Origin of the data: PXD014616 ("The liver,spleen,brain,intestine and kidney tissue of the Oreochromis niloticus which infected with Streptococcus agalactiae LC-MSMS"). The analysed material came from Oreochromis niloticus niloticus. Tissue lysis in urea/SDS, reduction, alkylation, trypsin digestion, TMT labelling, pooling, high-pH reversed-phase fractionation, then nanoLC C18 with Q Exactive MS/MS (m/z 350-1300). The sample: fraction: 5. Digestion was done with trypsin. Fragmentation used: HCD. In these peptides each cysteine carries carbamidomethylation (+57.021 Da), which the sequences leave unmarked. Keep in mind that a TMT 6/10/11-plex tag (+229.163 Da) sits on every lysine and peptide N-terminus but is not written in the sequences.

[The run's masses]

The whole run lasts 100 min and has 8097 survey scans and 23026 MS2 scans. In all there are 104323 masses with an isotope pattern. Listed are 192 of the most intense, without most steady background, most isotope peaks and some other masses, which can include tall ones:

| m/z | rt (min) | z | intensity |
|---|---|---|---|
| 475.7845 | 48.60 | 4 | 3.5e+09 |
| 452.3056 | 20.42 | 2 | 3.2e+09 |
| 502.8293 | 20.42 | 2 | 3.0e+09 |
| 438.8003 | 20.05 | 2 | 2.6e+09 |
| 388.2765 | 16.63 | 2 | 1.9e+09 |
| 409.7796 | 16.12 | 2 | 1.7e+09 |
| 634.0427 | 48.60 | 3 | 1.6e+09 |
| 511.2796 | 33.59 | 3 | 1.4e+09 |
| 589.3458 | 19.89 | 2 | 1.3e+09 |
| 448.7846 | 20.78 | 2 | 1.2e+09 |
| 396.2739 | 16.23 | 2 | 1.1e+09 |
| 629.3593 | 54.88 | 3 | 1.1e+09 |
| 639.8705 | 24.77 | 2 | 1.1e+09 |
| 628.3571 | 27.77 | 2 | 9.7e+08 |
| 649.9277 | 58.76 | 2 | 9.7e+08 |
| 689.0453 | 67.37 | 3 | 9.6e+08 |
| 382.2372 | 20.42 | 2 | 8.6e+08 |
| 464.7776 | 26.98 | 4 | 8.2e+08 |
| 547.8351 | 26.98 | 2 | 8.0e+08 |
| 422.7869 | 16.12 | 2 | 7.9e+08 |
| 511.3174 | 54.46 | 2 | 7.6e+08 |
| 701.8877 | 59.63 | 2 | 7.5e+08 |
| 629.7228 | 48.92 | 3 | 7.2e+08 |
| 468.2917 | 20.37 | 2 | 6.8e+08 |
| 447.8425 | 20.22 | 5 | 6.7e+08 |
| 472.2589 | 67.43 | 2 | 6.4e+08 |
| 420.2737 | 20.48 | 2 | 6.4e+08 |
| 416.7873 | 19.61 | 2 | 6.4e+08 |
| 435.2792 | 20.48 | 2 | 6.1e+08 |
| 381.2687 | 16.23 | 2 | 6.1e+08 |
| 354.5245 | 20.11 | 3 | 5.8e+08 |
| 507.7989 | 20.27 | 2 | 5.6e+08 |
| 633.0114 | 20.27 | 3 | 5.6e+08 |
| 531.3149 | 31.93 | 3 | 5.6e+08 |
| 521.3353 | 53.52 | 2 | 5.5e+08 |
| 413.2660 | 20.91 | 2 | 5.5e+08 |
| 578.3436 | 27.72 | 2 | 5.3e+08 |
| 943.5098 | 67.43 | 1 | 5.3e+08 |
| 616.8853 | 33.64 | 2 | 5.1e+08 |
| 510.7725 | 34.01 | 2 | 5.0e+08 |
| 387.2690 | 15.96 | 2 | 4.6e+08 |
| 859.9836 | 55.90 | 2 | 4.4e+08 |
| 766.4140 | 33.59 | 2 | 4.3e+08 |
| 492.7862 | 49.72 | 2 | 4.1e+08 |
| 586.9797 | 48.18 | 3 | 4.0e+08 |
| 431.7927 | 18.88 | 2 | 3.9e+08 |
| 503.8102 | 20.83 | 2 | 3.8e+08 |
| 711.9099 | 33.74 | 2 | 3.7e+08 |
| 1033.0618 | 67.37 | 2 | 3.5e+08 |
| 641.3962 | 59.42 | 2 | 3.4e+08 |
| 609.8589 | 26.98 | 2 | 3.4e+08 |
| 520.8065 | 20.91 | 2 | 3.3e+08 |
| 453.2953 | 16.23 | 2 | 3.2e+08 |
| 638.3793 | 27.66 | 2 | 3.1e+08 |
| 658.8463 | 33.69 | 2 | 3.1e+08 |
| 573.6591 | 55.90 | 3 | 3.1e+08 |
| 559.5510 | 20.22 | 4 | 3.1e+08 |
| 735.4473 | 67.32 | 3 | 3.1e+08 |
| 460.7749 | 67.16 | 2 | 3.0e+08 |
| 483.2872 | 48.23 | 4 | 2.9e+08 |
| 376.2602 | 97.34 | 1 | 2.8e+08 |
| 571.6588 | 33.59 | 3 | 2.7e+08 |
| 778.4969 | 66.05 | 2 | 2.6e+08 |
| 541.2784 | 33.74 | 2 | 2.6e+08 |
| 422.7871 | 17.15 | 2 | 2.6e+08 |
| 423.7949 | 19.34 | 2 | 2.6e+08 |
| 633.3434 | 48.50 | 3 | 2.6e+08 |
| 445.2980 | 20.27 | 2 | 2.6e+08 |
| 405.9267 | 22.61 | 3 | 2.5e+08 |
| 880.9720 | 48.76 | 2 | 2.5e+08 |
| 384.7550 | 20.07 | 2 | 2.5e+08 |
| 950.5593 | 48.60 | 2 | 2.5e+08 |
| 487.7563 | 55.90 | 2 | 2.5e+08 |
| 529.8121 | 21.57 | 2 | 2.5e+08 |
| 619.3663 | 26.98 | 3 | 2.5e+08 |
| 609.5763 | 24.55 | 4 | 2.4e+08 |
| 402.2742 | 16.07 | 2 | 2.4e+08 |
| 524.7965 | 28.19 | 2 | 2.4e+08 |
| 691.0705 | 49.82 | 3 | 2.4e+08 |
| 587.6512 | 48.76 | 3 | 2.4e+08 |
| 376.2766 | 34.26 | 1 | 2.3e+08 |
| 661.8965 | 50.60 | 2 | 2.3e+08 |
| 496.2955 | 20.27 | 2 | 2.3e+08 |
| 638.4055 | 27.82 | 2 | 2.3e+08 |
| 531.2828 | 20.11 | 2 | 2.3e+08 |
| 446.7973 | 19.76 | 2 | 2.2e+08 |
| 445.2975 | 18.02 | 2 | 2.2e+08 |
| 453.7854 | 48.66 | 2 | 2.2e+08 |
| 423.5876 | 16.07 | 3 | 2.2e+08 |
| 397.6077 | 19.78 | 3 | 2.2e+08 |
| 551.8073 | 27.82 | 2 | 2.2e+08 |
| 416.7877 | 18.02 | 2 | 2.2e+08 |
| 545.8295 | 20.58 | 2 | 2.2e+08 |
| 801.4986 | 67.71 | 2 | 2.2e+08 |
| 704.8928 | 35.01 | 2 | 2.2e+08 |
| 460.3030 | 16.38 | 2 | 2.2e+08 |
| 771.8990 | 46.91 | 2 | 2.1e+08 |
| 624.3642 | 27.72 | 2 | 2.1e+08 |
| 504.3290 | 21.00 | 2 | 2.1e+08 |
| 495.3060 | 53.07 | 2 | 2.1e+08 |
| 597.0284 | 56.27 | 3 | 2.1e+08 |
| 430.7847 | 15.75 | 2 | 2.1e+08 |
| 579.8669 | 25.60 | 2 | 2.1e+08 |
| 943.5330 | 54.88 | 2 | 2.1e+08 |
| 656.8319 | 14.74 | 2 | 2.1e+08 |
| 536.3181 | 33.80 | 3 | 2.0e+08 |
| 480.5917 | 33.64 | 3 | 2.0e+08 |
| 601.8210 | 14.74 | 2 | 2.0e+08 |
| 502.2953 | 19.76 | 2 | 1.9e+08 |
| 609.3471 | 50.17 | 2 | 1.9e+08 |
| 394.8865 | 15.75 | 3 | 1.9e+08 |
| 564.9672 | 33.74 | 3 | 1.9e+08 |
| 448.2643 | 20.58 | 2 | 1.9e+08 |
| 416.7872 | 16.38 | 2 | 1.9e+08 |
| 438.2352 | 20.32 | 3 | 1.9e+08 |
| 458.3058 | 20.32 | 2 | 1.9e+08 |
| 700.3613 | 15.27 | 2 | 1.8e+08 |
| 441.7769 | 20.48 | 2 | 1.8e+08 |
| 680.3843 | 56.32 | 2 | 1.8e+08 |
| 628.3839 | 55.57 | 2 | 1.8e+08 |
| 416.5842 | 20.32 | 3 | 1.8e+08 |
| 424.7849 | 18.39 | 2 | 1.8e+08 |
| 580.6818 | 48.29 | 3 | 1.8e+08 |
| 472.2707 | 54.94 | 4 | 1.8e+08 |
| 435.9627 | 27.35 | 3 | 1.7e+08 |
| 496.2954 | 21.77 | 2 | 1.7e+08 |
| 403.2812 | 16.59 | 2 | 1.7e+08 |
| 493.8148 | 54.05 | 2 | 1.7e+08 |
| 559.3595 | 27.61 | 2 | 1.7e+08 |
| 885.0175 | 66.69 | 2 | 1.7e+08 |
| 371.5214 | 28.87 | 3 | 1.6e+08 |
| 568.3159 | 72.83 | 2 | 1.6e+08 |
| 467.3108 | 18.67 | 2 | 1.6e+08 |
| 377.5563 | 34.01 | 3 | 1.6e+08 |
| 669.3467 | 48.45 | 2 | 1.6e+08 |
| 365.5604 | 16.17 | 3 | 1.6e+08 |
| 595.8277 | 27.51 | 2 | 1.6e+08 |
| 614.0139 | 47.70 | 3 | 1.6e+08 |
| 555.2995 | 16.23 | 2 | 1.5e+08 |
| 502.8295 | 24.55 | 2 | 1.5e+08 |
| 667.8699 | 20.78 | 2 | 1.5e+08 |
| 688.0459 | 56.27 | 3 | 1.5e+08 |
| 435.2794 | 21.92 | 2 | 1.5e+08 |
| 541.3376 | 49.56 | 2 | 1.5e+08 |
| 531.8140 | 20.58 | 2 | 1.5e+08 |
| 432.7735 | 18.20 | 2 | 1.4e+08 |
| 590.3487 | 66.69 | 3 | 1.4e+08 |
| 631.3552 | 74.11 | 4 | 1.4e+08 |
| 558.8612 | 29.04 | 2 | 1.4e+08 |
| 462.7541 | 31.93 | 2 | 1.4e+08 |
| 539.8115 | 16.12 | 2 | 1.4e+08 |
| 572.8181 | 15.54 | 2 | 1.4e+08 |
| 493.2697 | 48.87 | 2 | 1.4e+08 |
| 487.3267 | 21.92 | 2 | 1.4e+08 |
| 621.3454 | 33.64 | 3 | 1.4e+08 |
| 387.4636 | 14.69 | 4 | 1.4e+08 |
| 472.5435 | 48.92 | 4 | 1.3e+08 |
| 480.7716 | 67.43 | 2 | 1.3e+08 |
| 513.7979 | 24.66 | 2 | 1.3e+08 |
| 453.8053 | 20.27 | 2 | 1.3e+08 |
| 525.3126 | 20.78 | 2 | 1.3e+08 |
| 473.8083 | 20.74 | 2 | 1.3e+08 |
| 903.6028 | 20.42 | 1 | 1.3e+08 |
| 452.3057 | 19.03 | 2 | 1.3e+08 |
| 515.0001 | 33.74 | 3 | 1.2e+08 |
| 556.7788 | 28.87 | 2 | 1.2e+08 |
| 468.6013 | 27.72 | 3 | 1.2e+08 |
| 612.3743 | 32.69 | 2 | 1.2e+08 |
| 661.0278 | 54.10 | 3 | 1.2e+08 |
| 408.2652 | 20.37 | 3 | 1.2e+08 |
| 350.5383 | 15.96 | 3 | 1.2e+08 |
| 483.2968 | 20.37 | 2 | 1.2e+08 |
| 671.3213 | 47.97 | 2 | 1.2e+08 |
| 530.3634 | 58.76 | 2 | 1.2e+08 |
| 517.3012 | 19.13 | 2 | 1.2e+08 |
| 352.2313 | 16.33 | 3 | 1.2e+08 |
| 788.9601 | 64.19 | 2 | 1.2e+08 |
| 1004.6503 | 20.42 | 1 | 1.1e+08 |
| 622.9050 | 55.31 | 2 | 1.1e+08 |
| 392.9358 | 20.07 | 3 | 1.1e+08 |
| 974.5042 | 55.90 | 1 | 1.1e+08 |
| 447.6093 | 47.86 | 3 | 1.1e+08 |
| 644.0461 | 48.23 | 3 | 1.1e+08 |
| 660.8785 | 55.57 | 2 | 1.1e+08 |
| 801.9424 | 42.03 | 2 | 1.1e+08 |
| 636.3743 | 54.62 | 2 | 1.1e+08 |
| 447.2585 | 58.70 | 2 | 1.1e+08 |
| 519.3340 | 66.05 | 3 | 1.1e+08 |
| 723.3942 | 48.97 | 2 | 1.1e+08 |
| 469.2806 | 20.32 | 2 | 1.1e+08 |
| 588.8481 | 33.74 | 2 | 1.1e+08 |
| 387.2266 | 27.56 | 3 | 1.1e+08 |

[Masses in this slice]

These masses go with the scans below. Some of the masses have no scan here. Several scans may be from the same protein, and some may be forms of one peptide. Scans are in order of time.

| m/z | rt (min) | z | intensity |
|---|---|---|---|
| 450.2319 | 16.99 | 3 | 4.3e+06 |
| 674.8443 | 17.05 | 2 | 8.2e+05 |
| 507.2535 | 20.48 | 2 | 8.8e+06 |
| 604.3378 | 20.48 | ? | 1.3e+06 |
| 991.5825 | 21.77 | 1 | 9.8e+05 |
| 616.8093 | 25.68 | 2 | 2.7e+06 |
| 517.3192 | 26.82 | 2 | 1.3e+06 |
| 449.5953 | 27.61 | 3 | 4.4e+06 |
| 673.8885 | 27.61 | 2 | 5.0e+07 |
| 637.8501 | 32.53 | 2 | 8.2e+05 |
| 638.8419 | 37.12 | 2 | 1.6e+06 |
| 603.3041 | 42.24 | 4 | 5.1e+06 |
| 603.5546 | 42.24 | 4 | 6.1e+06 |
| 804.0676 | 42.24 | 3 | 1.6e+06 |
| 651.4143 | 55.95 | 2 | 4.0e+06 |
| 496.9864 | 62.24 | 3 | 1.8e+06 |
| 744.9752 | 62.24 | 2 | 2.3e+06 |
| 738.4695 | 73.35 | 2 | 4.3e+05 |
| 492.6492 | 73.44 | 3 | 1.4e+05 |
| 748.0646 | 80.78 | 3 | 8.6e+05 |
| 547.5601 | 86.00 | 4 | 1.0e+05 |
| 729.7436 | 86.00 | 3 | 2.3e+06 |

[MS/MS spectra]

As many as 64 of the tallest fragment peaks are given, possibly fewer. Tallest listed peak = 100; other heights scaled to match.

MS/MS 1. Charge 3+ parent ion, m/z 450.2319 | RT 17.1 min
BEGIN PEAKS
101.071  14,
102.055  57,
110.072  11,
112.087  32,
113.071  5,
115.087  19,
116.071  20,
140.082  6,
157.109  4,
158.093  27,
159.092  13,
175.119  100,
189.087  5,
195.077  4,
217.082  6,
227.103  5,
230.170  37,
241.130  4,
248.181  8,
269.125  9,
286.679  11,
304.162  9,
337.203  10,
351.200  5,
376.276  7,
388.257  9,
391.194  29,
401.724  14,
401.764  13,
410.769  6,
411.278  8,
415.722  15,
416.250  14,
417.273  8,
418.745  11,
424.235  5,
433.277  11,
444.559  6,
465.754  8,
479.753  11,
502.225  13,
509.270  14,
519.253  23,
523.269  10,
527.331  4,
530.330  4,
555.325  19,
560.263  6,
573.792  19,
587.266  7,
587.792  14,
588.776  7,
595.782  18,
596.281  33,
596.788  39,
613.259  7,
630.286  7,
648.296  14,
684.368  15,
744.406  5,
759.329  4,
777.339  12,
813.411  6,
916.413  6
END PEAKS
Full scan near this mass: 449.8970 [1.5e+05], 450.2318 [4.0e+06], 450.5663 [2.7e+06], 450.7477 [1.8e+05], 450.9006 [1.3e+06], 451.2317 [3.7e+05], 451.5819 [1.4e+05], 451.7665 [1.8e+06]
Peak labels:
* 175.12 = y(1) +R
* 304.16 = y(2) +E
* 391.19 = y(3) +S
* 519.25 = y(4) +Q
* 648.30 = y(5) +E
* 777.34 = y(6) +E
* 416.25 = b(1) +W
* 286.68 = b(2)^2 +R
* 351.20 = b(3)^2 +E
* 415.72 = b(4)^2 +E
* 479.75 = b(5)^2 +Q
* 523.27 = b(6)^2 +S
* 587.79 = b(7)^2 +E
* 157.11 = y(1)-H2O
* 158.09 = y(1)-NH3
* 502.23 = y(4)-NH3
* 630.29 = y(5)-H2O
* 759.33 = y(6)-H2O
* 916.41 = y(7)-NH3
* 555.33 = b(2)-NH3
* 684.37 = b(3)-NH3
* 813.41 = b(4)-NH3
* 388.26 = a(1)
* 444.56 = p-NH3^3
* 189.09 = SE-CO internal
* 217.08 = SE internal
* 101.07 = imm. Q
* 102.06 = imm. E
* 112.09 = imm. R-NH3
* 159.09 = imm. W
* 230.17 = intact tag
Candidates: {"WREEQSER": "firm, 99%"}

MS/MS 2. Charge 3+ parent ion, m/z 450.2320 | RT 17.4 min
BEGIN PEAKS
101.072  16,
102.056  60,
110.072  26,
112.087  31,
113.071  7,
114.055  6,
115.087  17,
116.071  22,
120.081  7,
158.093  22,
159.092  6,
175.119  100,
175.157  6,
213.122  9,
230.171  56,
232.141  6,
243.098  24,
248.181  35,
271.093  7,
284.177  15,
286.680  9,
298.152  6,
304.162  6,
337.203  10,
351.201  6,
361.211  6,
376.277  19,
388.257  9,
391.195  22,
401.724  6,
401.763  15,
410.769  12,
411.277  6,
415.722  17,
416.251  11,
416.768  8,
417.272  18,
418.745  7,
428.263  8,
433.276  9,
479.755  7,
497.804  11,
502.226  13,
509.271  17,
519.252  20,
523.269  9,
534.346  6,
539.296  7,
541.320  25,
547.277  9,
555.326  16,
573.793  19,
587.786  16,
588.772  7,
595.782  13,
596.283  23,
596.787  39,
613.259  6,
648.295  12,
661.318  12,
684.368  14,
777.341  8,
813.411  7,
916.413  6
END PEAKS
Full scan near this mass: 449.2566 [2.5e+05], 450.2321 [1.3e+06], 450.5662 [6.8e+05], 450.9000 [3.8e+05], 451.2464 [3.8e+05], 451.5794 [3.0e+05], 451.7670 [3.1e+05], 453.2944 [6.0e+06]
Same precursor as scan 1 and at about the same time. Shared peaks include that scan's b(6)^2, b(7)^2, y(1), y(2), y(3), y(4), y(5) and y(6).
Peak labels:
* 175.12 = y(1) +R
* 304.16 = y(2) +E
* 391.20 = y(3) +S
* 519.25 = y(4) +Q
* 648.30 = y(5) +E
* 777.34 = y(6) +E
* 416.25 = b(1) +W
* 286.68 = b(2)^2 +R
* 351.20 = b(3)^2 +E
* 415.72 = b(4)^2 +E
* 479.76 = b(5)^2 +Q
* 523.27 = b(6)^2 +S
* 587.79 = b(7)^2 +E
* 158.09 = y(1)-NH3
* 502.23 = y(4)-NH3
* 916.41 = y(7)-NH3
* 555.33 = b(2)-NH3
* 684.37 = b(3)-NH3
* 813.41 = b(4)-NH3
* 388.26 = a(1)
* 101.07 = imm. Q
* 102.06 = imm. E
* 112.09 = imm. R-NH3
* 159.09 = imm. W
* 230.17 = intact tag
Candidates: {"WREEQSER": "firm, 99%"}

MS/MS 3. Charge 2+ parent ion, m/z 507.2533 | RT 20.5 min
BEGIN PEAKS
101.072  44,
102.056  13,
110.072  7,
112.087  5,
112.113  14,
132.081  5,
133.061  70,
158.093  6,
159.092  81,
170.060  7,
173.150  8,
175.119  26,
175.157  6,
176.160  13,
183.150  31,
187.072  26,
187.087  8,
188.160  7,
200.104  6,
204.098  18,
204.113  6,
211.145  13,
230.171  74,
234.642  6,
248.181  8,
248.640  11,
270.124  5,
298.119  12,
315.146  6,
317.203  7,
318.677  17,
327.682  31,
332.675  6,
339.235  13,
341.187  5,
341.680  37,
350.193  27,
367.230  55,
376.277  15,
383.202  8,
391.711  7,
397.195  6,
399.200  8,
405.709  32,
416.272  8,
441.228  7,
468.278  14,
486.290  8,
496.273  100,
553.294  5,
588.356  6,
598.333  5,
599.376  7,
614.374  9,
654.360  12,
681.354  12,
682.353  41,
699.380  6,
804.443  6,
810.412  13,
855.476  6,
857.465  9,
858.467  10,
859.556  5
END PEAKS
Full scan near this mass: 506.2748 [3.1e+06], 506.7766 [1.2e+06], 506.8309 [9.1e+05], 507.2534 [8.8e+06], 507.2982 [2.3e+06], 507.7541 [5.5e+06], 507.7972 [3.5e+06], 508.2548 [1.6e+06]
Peak labels: no ion series assigned
Candidates: unidentified

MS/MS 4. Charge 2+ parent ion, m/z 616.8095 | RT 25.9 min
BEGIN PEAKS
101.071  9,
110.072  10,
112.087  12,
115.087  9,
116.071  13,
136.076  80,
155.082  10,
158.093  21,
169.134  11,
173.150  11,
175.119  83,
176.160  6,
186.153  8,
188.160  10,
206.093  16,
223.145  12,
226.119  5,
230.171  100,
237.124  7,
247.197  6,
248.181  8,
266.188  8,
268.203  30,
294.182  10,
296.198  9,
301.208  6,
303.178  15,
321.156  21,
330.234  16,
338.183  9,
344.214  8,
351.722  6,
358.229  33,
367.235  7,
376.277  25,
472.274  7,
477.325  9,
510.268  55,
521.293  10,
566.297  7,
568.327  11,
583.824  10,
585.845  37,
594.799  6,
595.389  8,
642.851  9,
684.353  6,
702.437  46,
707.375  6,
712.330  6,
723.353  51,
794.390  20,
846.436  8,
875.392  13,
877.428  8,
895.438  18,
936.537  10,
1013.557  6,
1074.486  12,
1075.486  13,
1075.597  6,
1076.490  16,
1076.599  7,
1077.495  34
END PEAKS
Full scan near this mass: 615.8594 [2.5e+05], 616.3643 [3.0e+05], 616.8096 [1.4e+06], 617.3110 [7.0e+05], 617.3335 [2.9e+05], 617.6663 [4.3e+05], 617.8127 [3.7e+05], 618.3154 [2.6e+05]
Peak labels:
* 175.12 = y(1) +R
* 338.18 = y(2) +Y
* 510.27 = y(4) +AT
* 712.33 = y(6) +SD
* 875.39 = y(7) +Y
* 358.23 = b(1) +Q
* 521.29 = b(2) +Y
* 723.35 = b(4) +SD
* 794.39 = b(5) +A
* 895.44 = b(6) +T
* 158.09 = y(1)-NH3
* 321.16 = y(2)-NH3
* 877.43 = b(6)-H2O
* 330.23 = a(1)
* 101.07 = imm. Q
* 112.09 = imm. R-NH3
* 136.08 = imm. Y
* 230.17 = intact tag
Candidates: {"QYSDATYR": "firm, 99%"}

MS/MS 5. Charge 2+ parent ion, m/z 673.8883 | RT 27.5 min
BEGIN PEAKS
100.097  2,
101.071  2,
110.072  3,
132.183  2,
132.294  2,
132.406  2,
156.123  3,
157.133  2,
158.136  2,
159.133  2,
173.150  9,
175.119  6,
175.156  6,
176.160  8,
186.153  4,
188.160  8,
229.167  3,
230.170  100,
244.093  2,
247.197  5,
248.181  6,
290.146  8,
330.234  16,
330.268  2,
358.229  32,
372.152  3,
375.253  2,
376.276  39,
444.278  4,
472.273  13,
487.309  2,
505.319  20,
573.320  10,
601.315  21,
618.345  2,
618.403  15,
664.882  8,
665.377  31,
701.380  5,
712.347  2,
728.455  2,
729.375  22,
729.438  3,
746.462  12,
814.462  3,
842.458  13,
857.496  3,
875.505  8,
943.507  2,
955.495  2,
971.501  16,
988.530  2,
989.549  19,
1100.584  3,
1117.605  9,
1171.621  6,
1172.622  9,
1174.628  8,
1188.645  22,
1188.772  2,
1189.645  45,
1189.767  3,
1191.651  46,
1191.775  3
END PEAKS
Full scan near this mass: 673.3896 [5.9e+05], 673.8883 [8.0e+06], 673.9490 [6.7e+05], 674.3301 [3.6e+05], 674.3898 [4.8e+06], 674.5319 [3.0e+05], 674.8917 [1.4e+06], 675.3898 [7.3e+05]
Peak labels:
* 376.28 = y(1) +K
* 505.32 = y(2) +E
* 618.40 = y(3) +L
* 746.46 = y(4) +Q
* 875.51 = y(5) +E
* 989.55 = y(6) +N
* 358.23 = b(1) +Q
* 472.27 = b(2) +N
* 601.32 = b(3) +E
* 729.38 = b(4) +Q
* 842.46 = b(5) +L
* 971.50 = b(6) +E
* 487.31 = y(2)-H2O
* 728.46 = y(4)-H2O
* 729.44 = y(4)-NH3
* 857.50 = y(5)-H2O
* 712.35 = b(4)-NH3
* 330.23 = a(1)
* 444.28 = a(2)
* 573.32 = a(3)
* 701.38 = a(4)
* 814.46 = a(5)
* 943.51 = a(6)
* 664.88 = p-H2O^2
* 665.38 = p-NH3^2
* 244.09 = NE internal
* 372.15 = NEQ internal
* 101.07 = imm. Q
* 230.17 = intact tag
Candidates: {"QNEQLEK": "firm, 99%"}

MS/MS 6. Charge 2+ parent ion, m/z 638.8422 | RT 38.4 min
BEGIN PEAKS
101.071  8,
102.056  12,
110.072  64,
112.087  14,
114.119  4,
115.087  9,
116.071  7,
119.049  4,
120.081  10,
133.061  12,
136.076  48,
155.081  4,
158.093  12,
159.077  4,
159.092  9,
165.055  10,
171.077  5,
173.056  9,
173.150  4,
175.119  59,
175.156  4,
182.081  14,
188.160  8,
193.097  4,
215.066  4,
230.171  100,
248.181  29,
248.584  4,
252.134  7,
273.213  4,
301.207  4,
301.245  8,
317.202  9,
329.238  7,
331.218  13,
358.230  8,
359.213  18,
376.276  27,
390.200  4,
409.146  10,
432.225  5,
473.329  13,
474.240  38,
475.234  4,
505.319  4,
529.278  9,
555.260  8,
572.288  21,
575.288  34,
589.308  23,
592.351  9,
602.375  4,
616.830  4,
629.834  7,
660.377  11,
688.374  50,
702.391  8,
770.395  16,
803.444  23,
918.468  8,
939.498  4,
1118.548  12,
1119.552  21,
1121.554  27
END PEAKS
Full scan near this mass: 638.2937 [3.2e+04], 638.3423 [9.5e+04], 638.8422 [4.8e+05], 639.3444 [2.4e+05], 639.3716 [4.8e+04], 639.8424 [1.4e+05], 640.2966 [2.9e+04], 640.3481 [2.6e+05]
Peak labels:
* 175.12 = y(1) +R
* 589.31 = y(5)
* 702.39 = y(6) +L
* 803.44 = y(7) +T
* 918.47 = y(8) +D
* 359.21 = b(1) +E
* 474.24 = b(2) +D
* 575.29 = b(3) +T
* 688.37 = b(4) +L
* 939.50 = b(7) +PPG
* 158.09 = y(1)-NH3
* 475.23 = y(4)-NH3
* 572.29 = y(5)-NH3
* 331.22 = a(1)
* 660.38 = a(4)
* 629.83 = p-H2O^2
* 252.13 = PPG internal
* 102.06 = imm. E
* 112.09 = imm. R-NH3
* 136.08 = imm. Y
* 230.17 = intact tag
Candidates: {"EDTLPPGYR": "good, 90%"}

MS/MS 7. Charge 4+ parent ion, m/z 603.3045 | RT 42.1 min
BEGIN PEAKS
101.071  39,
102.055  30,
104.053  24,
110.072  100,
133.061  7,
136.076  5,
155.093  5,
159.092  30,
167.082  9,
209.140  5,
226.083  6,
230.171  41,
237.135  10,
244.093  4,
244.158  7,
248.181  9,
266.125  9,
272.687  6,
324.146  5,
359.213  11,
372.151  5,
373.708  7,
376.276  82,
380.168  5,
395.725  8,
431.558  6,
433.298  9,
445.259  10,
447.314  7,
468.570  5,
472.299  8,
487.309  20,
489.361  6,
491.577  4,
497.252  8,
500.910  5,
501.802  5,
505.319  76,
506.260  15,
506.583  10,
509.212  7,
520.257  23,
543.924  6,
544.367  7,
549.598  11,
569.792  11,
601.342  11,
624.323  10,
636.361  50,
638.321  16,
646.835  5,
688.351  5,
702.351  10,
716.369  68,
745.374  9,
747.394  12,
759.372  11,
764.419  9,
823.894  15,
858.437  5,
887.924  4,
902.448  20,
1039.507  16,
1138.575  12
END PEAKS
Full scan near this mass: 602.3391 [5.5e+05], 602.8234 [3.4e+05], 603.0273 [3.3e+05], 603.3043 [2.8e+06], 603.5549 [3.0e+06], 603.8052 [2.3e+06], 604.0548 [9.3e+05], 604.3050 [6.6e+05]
Peak labels:
* 376.28 = y(1) +K
* 505.32 = y(2) +E
* 636.36 = y(3) +M
* 764.42 = y(4) +Q
* 359.21 = b(1) +E
* 472.30 = b(2) +L
* 601.34 = b(3) +E
* 716.37 = b(4) +D
* 902.45 = b(5) +W
* 1039.51 = b(6) +H
* 520.26 = b(6)^2
* 1138.58 = b(7) +V
* 569.79 = b(7)^2
* 638.32 = b(8)^2 +H
* 702.35 = b(9)^2 +Q
* 468.57 = b(9)^3
* 759.37 = b(10)^2 +N
* 506.58 = b(10)^3
* 823.89 = b(11)^2 +E
* 549.60 = b(11)^3
* 887.92 = b(12)^2 +Q
* 487.31 = y(2)-H2O
* 244.16 = y(2)-H2O^2
* 747.39 = y(4)-NH3
* 373.71 = y(4)-H2O^2
* 209.14 = HV-CO internal
* 226.08 = NE-H2O internal
* 237.14 = HV internal
* 244.09 = NE internal
* 266.13 = HQ internal
* 324.15 = WH internal
* 372.15 = QNE internal
* 380.17 = HQN internal
* 509.21 = HQNE internal
* 101.07 = imm. Q
* 102.06 = imm. E
* 104.05 = imm. M
* 110.07 = imm. H
* 159.09 = imm. W
* 230.17 = intact tag
Candidates: {"ELEDWHVHQNEQMEK": "firm, 99%"}

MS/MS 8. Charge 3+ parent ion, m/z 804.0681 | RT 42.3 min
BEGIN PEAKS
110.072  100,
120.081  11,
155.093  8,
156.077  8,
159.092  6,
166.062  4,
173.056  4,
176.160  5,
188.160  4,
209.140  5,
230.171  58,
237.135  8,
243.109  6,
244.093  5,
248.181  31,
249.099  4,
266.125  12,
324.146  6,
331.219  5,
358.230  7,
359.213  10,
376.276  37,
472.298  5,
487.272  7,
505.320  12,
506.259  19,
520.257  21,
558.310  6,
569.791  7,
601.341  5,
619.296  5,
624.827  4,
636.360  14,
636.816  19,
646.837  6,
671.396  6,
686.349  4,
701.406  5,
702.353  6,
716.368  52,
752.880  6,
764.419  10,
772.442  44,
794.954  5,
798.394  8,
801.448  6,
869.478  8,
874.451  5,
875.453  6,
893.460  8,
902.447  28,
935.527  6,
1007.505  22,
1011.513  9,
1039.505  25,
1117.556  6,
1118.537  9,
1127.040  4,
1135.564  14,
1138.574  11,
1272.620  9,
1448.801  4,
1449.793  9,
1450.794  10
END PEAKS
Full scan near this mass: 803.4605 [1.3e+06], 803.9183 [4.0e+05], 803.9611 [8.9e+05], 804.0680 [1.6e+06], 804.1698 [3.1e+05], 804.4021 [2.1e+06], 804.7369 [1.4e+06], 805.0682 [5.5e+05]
Same neutral mass as scan 7, in a different charge state and at about the same time. Shared peaks include that scan's b(6)^2, b(7), b(7)^2, b(9)^2, y(1), y(2), y(3) and y(4).
Peak labels:
* 376.28 = y(1) +K
* 505.32 = y(2) +E
* 636.36 = y(3) +M
* 764.42 = y(4) +Q
* 893.46 = y(5) +E
* 1007.51 = y(6) +N
* 1135.56 = y(7) +Q
* 1272.62 = y(8) +H
* 636.82 = y(8)^2
* 686.35 = y(9)^2 +V
* 359.21 = b(1) +E
* 472.30 = b(2) +L
* 601.34 = b(3) +E
* 716.37 = b(4) +D
* 902.45 = b(5) +W
* 1039.51 = b(6) +H
* 520.26 = b(6)^2
* 1138.57 = b(7) +V
* 569.79 = b(7)^2
* 702.35 = b(9)^2 +HQ
* 875.45 = y(5)-H2O
* 1117.56 = y(7)-H2O
* 1118.54 = y(7)-NH3
* 331.22 = a(1)
* 874.45 = a(5)
* 1011.51 = a(6)
* 798.39 = p-NH3^3
* 209.14 = HV-CO internal
* 237.14 = HV internal
* 243.11 = QN internal
* 244.09 = NE internal
* 266.13 = HQ internal
* 324.15 = WH internal
* 110.07 = imm. H
* 159.09 = imm. W
* 230.17 = intact tag
Candidates: {"ELEDWHVHQNEQMEK": "firm, 99%"}

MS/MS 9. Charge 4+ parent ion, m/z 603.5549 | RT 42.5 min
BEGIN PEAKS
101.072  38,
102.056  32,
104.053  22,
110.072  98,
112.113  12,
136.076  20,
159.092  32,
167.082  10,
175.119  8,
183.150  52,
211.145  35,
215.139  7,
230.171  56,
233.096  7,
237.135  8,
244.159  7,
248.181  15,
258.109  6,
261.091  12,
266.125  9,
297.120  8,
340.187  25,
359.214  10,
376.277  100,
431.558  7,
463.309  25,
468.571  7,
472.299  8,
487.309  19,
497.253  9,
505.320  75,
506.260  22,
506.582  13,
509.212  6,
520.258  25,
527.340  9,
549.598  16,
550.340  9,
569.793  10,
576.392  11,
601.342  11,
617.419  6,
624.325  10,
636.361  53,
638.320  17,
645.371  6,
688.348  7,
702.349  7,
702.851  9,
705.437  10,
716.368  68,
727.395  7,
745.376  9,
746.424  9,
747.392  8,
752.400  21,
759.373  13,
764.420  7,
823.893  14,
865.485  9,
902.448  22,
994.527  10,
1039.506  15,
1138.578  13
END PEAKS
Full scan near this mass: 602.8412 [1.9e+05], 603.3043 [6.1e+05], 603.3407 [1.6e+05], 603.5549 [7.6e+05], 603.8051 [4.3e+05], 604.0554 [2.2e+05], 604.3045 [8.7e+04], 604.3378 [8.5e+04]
Peak labels:
* 376.28 = y(1) +K
* 505.32 = y(2) +E
* 636.36 = y(3) +M
* 764.42 = y(4) +Q
* 359.21 = b(1) +E
* 472.30 = b(2) +L
* 601.34 = b(3) +E
* 716.37 = b(4) +D
* 902.45 = b(5) +W
* 1039.51 = b(6) +H
* 520.26 = b(6)^2
* 1138.58 = b(7) +V
* 569.79 = b(7)^2
* 638.32 = b(8)^2 +H
* 702.35 = b(9)^2 +Q
* 468.57 = b(9)^3
* 759.37 = b(10)^2 +N
* 506.58 = b(10)^3
* 823.89 = b(11)^2 +E
* 549.60 = b(11)^3
* 487.31 = y(2)-H2O
* 244.16 = y(2)-H2O^2
* 747.39 = y(4)-NH3
* 233.10 = ME-CO internal
* 237.14 = HV internal
* 258.11 = EQ internal
* 261.09 = ME internal
* 266.13 = HQ internal
* 509.21 = HQNE internal
* 101.07 = imm. Q
* 102.06 = imm. E
* 104.05 = imm. M
* 110.07 = imm. H
* 159.09 = imm. W
* 230.17 = intact tag
* 702.85 = b(9)^2 13C
Candidates: {"ELEDWHVHQNEQMEK with an M+1 precursor": "firm, 99%"}

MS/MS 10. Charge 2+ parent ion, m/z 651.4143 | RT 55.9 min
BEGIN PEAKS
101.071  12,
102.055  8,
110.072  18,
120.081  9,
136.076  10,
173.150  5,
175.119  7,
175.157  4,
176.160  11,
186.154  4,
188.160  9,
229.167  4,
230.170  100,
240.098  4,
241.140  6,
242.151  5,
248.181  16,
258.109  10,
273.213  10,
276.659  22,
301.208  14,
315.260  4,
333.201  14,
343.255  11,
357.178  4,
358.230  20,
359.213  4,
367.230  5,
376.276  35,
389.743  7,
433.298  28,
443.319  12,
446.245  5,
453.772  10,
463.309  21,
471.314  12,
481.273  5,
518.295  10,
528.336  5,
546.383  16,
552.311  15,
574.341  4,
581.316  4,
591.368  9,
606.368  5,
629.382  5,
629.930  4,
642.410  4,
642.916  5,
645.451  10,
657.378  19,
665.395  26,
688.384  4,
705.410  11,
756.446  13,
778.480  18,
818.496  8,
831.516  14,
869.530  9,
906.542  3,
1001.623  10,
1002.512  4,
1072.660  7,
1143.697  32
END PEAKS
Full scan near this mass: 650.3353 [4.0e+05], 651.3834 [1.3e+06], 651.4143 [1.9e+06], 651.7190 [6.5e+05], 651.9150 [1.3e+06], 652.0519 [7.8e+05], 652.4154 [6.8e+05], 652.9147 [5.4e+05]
Peak labels:
* 376.28 = y(1) +K
* 433.30 = y(2) +G
* 546.38 = y(3) +L
* 645.45 = y(4) +V
* 831.52 = y(6) +GE
* 1001.62 = y(8) +GI
* 301.21 = b(1) +A
* 358.23 = b(2) +G
* 471.31 = b(3) +I
* 528.34 = b(4) +G
* 657.38 = b(5) +E
* 756.45 = b(6) +V
* 869.53 = b(7) +L
* 273.21 = a(1)
* 443.32 = a(3)
* 629.38 = a(5)
* 642.41 = p-H2O^2
* 357.18 = GIGE internal
* 102.06 = imm. E
* 230.17 = intact tag
* 642.92 = p-H2O^2 13C
Candidates: {"AGIGEVLGK": "firm, 99%"}

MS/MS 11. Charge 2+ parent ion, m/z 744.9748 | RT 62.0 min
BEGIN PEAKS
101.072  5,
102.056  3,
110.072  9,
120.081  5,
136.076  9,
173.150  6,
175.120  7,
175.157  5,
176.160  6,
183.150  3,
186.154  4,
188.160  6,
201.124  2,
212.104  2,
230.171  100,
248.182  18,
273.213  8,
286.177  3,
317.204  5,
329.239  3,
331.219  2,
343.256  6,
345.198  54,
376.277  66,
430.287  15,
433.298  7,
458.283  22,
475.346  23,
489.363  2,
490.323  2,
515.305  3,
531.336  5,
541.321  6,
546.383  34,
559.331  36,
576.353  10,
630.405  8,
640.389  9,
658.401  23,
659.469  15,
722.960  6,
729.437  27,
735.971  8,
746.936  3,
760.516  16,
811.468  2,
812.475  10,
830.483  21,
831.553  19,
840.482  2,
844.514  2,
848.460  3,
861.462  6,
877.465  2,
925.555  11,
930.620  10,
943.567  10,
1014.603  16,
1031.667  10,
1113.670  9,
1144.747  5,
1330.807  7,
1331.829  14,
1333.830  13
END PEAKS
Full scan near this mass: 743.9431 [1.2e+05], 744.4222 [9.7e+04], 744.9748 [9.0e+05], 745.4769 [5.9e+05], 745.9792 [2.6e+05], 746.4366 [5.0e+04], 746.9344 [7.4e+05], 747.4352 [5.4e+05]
Peak labels:
* 376.28 = y(1) +K
* 475.35 = y(2) +V
* 546.38 = y(3) +A
* 659.47 = y(4) +I
* 760.52 = y(5) +T
* 831.55 = y(6) +A
* 930.62 = y(7) +V
* 1031.67 = y(8) +T
* 1144.75 = y(9) +L
* 345.20 = b(1) +D
* 458.28 = b(2) +L
* 559.33 = b(3) +T
* 658.40 = b(4) +V
* 729.44 = b(5) +A
* 830.48 = b(6) +T
* 943.57 = b(7) +I
* 1014.60 = b(8) +A
* 1113.67 = b(9) +V
* 541.32 = b(3)-H2O
* 640.39 = b(4)-H2O
* 812.48 = b(6)-H2O
* 925.56 = b(7)-H2O
* 317.20 = a(1)
* 430.29 = a(2)
* 531.34 = a(3)
* 630.41 = a(4)
* 735.97 = p-H2O^2
* 201.12 = TV internal
* 286.18 = ATI internal
* 230.17 = intact tag
Candidates: {"DLTVATIAVK": "firm, 99%"}

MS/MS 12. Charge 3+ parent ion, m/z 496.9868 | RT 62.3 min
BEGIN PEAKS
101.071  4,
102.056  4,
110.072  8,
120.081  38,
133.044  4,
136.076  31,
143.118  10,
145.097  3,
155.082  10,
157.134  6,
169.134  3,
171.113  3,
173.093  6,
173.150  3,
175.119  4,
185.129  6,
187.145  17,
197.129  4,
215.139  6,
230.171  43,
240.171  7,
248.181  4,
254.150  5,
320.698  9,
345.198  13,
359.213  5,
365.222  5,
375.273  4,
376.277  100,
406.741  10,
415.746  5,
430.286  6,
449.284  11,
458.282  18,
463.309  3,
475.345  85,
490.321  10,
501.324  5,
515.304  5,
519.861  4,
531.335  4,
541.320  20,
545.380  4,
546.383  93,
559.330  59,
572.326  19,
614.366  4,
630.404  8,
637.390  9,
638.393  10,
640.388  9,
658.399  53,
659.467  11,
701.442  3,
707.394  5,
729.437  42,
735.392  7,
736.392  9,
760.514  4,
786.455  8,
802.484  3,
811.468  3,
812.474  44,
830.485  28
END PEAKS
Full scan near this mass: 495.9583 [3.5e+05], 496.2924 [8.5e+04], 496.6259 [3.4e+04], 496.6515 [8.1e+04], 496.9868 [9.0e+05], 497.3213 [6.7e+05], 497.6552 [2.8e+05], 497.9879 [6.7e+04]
The same neutral mass as scan 11, in a different charge state and at about the same time. Shared peaks include that scan's b(4), b(5), b(6), y(1), y(2), y(3), y(4) and y(5).
Peak labels:
* 376.28 = y(1) +K
* 475.35 = y(2) +V
* 546.38 = y(3) +A
* 659.47 = y(4) +I
* 760.51 = y(5) +T
* 345.20 = b(1) +D
* 458.28 = b(2) +L
* 559.33 = b(3) +T
* 658.40 = b(4) +V
* 729.44 = b(5) +A
* 830.49 = b(6) +T
* 541.32 = b(3)-H2O
* 640.39 = b(4)-H2O
* 812.47 = b(6)-H2O
* 430.29 = a(2)
* 531.34 = a(3)
* 630.40 = a(4)
* 701.44 = a(5)
* 802.48 = a(6)
* 143.12 = VA-CO internal
* 145.10 = AT-CO internal
* 155.08 = AT-H2O internal
* 157.13 = IA-CO internal
* 171.11 = VA internal
* 173.09 = AT internal
* 185.13 = IA internal
* 187.15 = LT-CO internal
* 197.13 = LT-H2O internal
* 215.14 = LT internal
* 230.17 = intact tag
Candidates: {"DLTVATIAVK": "firm, 99%"}

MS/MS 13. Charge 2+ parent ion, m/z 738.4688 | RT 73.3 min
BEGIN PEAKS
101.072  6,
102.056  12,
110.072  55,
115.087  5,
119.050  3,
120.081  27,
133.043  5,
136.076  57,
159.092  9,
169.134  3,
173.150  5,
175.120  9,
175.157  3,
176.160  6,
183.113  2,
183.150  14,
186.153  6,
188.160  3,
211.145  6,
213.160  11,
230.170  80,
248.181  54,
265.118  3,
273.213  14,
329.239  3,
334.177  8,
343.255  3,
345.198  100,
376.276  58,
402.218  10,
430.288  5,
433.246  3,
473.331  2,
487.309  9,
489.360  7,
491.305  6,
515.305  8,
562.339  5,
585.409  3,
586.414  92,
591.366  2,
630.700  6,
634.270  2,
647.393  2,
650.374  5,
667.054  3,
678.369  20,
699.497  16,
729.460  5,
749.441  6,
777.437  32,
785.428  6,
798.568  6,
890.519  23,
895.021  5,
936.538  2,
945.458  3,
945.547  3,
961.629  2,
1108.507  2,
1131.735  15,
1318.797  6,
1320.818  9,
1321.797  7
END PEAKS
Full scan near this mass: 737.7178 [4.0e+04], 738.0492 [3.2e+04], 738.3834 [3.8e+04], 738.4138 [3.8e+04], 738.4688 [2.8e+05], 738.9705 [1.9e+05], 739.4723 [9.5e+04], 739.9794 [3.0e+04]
Peak labels:
* 376.28 = y(1) +K
* 489.36 = y(2) +L
* 586.41 = y(3) +P
* 699.50 = y(4) +I
* 798.57 = y(5) +V
* 961.63 = y(6) +Y
* 1131.74 = y(8) +GI
* 345.20 = b(1) +N[+0.9840]
* 402.22 = b(2) +G
* 515.31 = b(3) +I
* 678.37 = b(4) +Y
* 777.44 = b(5) +V
* 890.52 = b(6) +I
* 487.31 = a(3)
* 650.37 = a(4)
* 749.44 = a(5)
* 729.46 = p-H2O^2
* 183.15 = IP-CO internal
* 211.15 = IP internal
* 213.16 = VI internal
* 334.18 = GIY internal
* 433.25 = GIYV internal
* 136.08 = imm. Y
* 230.17 = intact tag
Candidates: {"N[+0.9840]GIYVIPLK": "firm, 99%"}

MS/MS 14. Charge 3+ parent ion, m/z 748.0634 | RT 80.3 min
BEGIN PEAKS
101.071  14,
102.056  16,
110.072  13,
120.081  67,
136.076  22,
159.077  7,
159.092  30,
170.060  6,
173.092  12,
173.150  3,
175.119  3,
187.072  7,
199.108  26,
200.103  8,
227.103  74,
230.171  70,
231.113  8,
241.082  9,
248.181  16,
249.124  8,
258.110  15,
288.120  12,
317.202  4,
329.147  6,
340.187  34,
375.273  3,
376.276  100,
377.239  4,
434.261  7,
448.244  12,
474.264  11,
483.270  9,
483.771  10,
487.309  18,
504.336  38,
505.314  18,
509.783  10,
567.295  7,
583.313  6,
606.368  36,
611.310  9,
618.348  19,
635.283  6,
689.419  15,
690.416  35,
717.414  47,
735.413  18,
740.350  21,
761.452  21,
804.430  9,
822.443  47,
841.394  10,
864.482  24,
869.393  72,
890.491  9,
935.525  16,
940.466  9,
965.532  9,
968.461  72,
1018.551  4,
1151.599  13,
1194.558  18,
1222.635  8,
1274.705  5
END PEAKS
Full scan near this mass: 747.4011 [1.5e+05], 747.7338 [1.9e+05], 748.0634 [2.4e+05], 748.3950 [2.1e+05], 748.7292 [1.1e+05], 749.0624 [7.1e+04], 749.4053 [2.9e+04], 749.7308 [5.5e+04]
Peak labels:
* 376.28 = y(1) +K
* 505.31 = y(2) +E
* 606.37 = y(3) +T
* 735.41 = y(4) +E
* 822.44 = y(5) +S
* 935.53 = y(6) +L
* 1274.71 = y(9) +PEL
* 317.20 = b(1) +S
* 448.24 = b(2) +M
* 611.31 = b(3) +Y
* 740.35 = b(4) +E
* 869.39 = b(5) +E
* 968.46 = b(6) +V
* 1194.56 = b(8) +PE
* 487.31 = y(2)-H2O
* 804.43 = y(5)-H2O
* 583.31 = a(3)
* 841.39 = a(5)
* 940.47 = a(6)
* 340.19 = PEL internal
* 102.06 = imm. E
* 136.08 = imm. Y
* 230.17 = intact tag
Candidates: {"SMYEEVPELLSETEK": "good, 90%"}

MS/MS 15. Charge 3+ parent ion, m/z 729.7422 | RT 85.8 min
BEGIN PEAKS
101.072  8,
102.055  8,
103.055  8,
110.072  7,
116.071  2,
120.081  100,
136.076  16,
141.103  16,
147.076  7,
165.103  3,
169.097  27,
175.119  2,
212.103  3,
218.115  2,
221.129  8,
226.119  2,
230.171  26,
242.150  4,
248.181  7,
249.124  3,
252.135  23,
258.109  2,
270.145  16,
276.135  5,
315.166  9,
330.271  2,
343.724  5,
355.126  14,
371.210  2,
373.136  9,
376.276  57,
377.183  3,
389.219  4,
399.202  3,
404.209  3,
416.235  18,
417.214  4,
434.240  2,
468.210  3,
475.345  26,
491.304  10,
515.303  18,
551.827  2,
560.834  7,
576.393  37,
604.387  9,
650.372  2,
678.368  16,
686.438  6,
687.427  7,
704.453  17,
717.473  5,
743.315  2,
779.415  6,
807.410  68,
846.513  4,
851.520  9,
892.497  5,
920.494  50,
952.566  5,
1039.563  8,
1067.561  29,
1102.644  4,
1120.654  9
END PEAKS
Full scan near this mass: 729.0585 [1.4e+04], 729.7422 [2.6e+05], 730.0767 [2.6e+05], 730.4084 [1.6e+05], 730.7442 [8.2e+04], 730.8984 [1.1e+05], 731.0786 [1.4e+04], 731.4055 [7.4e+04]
Peak labels:
* 376.28 = y(1) +K
* 475.35 = y(2) +V
* 576.39 = y(3) +T
* 704.45 = y(4) +Q
* 851.52 = y(5) +F
* 952.57 = y(6) +T
* 1120.65 = y(8) +PA
* 560.83 = y(8)^2
* 416.24 = b(2) +AD
* 515.30 = b(3) +V
* 678.37 = b(4) +Y
* 807.41 = b(5) +E
* 920.49 = b(6) +L
* 1067.56 = b(7) +F
* 686.44 = y(4)-H2O
* 687.43 = y(4)-NH3
* 343.72 = y(4)-H2O^2
* 1102.64 = y(8)-H2O
* 551.83 = y(8)-H2O^2
* 650.37 = a(4)
* 779.42 = a(5)
* 892.50 = a(6)
* 1039.56 = a(7)
* 141.10 = PA-CO internal
* 169.10 = PA internal
* 221.13 = TF-CO internal
* 249.12 = TF internal
* 252.14 = PAT-H2O internal
* 270.15 = PAT internal
* 276.14 = FQ internal
* 377.18 = TFQ internal
* 417.21 = FPAT internal
* 101.07 = imm. Q
* 102.06 = imm. E
* 120.08 = imm. F
* 136.08 = imm. Y
* 230.17 = intact tag
Candidates: {"ADVYELFPATFQTVK": "firm, 99%"}

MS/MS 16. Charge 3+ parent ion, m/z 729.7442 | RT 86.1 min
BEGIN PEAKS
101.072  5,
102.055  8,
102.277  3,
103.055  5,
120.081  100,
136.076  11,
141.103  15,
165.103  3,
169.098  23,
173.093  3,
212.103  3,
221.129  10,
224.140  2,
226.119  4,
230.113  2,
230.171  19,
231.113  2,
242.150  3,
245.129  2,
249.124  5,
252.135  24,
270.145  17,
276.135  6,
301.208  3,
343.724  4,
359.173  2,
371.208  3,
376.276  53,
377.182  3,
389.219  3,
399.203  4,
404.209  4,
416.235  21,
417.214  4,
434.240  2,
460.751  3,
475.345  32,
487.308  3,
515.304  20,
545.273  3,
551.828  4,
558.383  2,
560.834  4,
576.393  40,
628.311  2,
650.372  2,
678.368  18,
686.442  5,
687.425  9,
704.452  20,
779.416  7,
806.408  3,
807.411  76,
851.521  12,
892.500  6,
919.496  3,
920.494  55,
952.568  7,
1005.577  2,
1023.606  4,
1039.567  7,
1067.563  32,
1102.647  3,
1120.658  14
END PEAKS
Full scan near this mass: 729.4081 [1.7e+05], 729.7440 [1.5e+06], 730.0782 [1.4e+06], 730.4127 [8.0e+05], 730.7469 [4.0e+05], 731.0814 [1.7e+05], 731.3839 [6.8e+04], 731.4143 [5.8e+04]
The same precursor as scan 15 and at about the same time. The peaks in common include that scan's y(1), y(2), y(3), y(4), y(5), y(6), y(8) and y(8)^2.
Peak labels:
* 376.28 = y(1) +K
* 475.35 = y(2) +V
* 576.39 = y(3) +T
* 704.45 = y(4) +Q
* 851.52 = y(5) +F
* 952.57 = y(6) +T
* 1023.61 = y(7) +A
* 1120.66 = y(8) +P
* 560.83 = y(8)^2
* 301.21 = b(1) +A
* 416.24 = b(2) +D
* 515.30 = b(3) +V
* 678.37 = b(4) +Y
* 807.41 = b(5) +E
* 920.49 = b(6) +L
* 1067.56 = b(7) +F
* 558.38 = y(3)-H2O
* 686.44 = y(4)-H2O
* 687.43 = y(4)-NH3
* 343.72 = y(4)-H2O^2
* 1102.65 = y(8)-H2O
* 551.83 = y(8)-H2O^2
* 487.31 = a(3)
* 650.37 = a(4)
* 779.42 = a(5)
* 892.50 = a(6)
* 1039.57 = a(7)
* 141.10 = PA-CO internal
* 169.10 = PA internal
* 173.09 = AT internal
* 212.10 = QT-H2O internal
* 221.13 = TF-CO internal
* 230.11 = QT internal
* 231.11 = TF-H2O internal
* 245.13 = FP internal
* 249.12 = TF internal
* 252.14 = PAT-H2O internal
* 270.15 = PAT internal
* 276.14 = FQ internal
* 359.17 = TFQ-H2O internal
* 377.18 = TFQ internal
* 417.21 = FPAT internal
* 545.27 = PATFQ internal
* 101.07 = imm. Q
* 102.06 = imm. E
* 120.08 = imm. F
* 136.08 = imm. Y
* 230.17 = intact tag
Candidates: {"ADVYELFPATFQTVK": "firm, 99%"}

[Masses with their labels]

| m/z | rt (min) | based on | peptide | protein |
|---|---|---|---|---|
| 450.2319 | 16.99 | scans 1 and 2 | WREEQSER | CLTA |
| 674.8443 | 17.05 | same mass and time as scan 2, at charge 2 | WREEQSER | CLTA |
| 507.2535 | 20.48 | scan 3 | unlabelled | - |
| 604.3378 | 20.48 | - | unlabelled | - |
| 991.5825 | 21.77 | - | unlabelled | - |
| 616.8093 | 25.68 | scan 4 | QYSDATYR | ferroxidase (A0A669EL57) |
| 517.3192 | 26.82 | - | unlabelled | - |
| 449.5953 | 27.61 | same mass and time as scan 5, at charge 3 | QNEQLEK | CLTA |
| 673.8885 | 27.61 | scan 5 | QNEQLEK | CLTA |
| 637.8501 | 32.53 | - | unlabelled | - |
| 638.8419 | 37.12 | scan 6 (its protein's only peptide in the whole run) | EDTLPPGYR | cast (rests on one peptide) |
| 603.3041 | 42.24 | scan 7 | ELEDWHVHQNEQMEK | a variant or close relative of CLTA |
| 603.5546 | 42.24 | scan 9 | ELEDWHVHQNEQMEK with an M+1 precursor | a variant or close relative of CLTA |
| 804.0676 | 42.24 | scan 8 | ELEDWHVHQNEQMEK | a variant or close relative of CLTA |
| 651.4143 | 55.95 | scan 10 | AGIGEVLGK | BANF1 |
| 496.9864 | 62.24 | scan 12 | DLTVATIAVK | ATIC |
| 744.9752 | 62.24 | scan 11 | DLTVATIAVK | ATIC |
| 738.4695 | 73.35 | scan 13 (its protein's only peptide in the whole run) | N[+0.9840]GIYVIPLK | RRP9 (rests on one peptide) |
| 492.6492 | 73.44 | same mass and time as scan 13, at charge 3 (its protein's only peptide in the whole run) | N[+0.9840]GIYVIPLK | RRP9 (rests on one peptide) |
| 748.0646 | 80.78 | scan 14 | SMYEEVPELLSETEK | ATIC |
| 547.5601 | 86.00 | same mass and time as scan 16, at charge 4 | ADVYELFPATFQTVK | ferroxidase (A0A669EL57) |
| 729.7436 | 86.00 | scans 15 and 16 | ADVYELFPATFQTVK | ferroxidase (A0A669EL57) |

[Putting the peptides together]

- Scans 1, 2, 5, 7, 8 and 9: 3 peptides of Clathrin light chain (CLTA, I3KH40) or of its close relatives.
- Scans 4, 15 and 16: 2 peptides of ferroxidase (CP, A0A669EL57). These scans cover residues 78-85 and 983-997 of its 1080 residues.
- Scans 11, 12 and 14: 2 peptides of Bifunctional purine biosynthesis protein ATIC (ATIC, I3J5T1). These scans cover residues 416-425 and 509-523 of its 591 residues.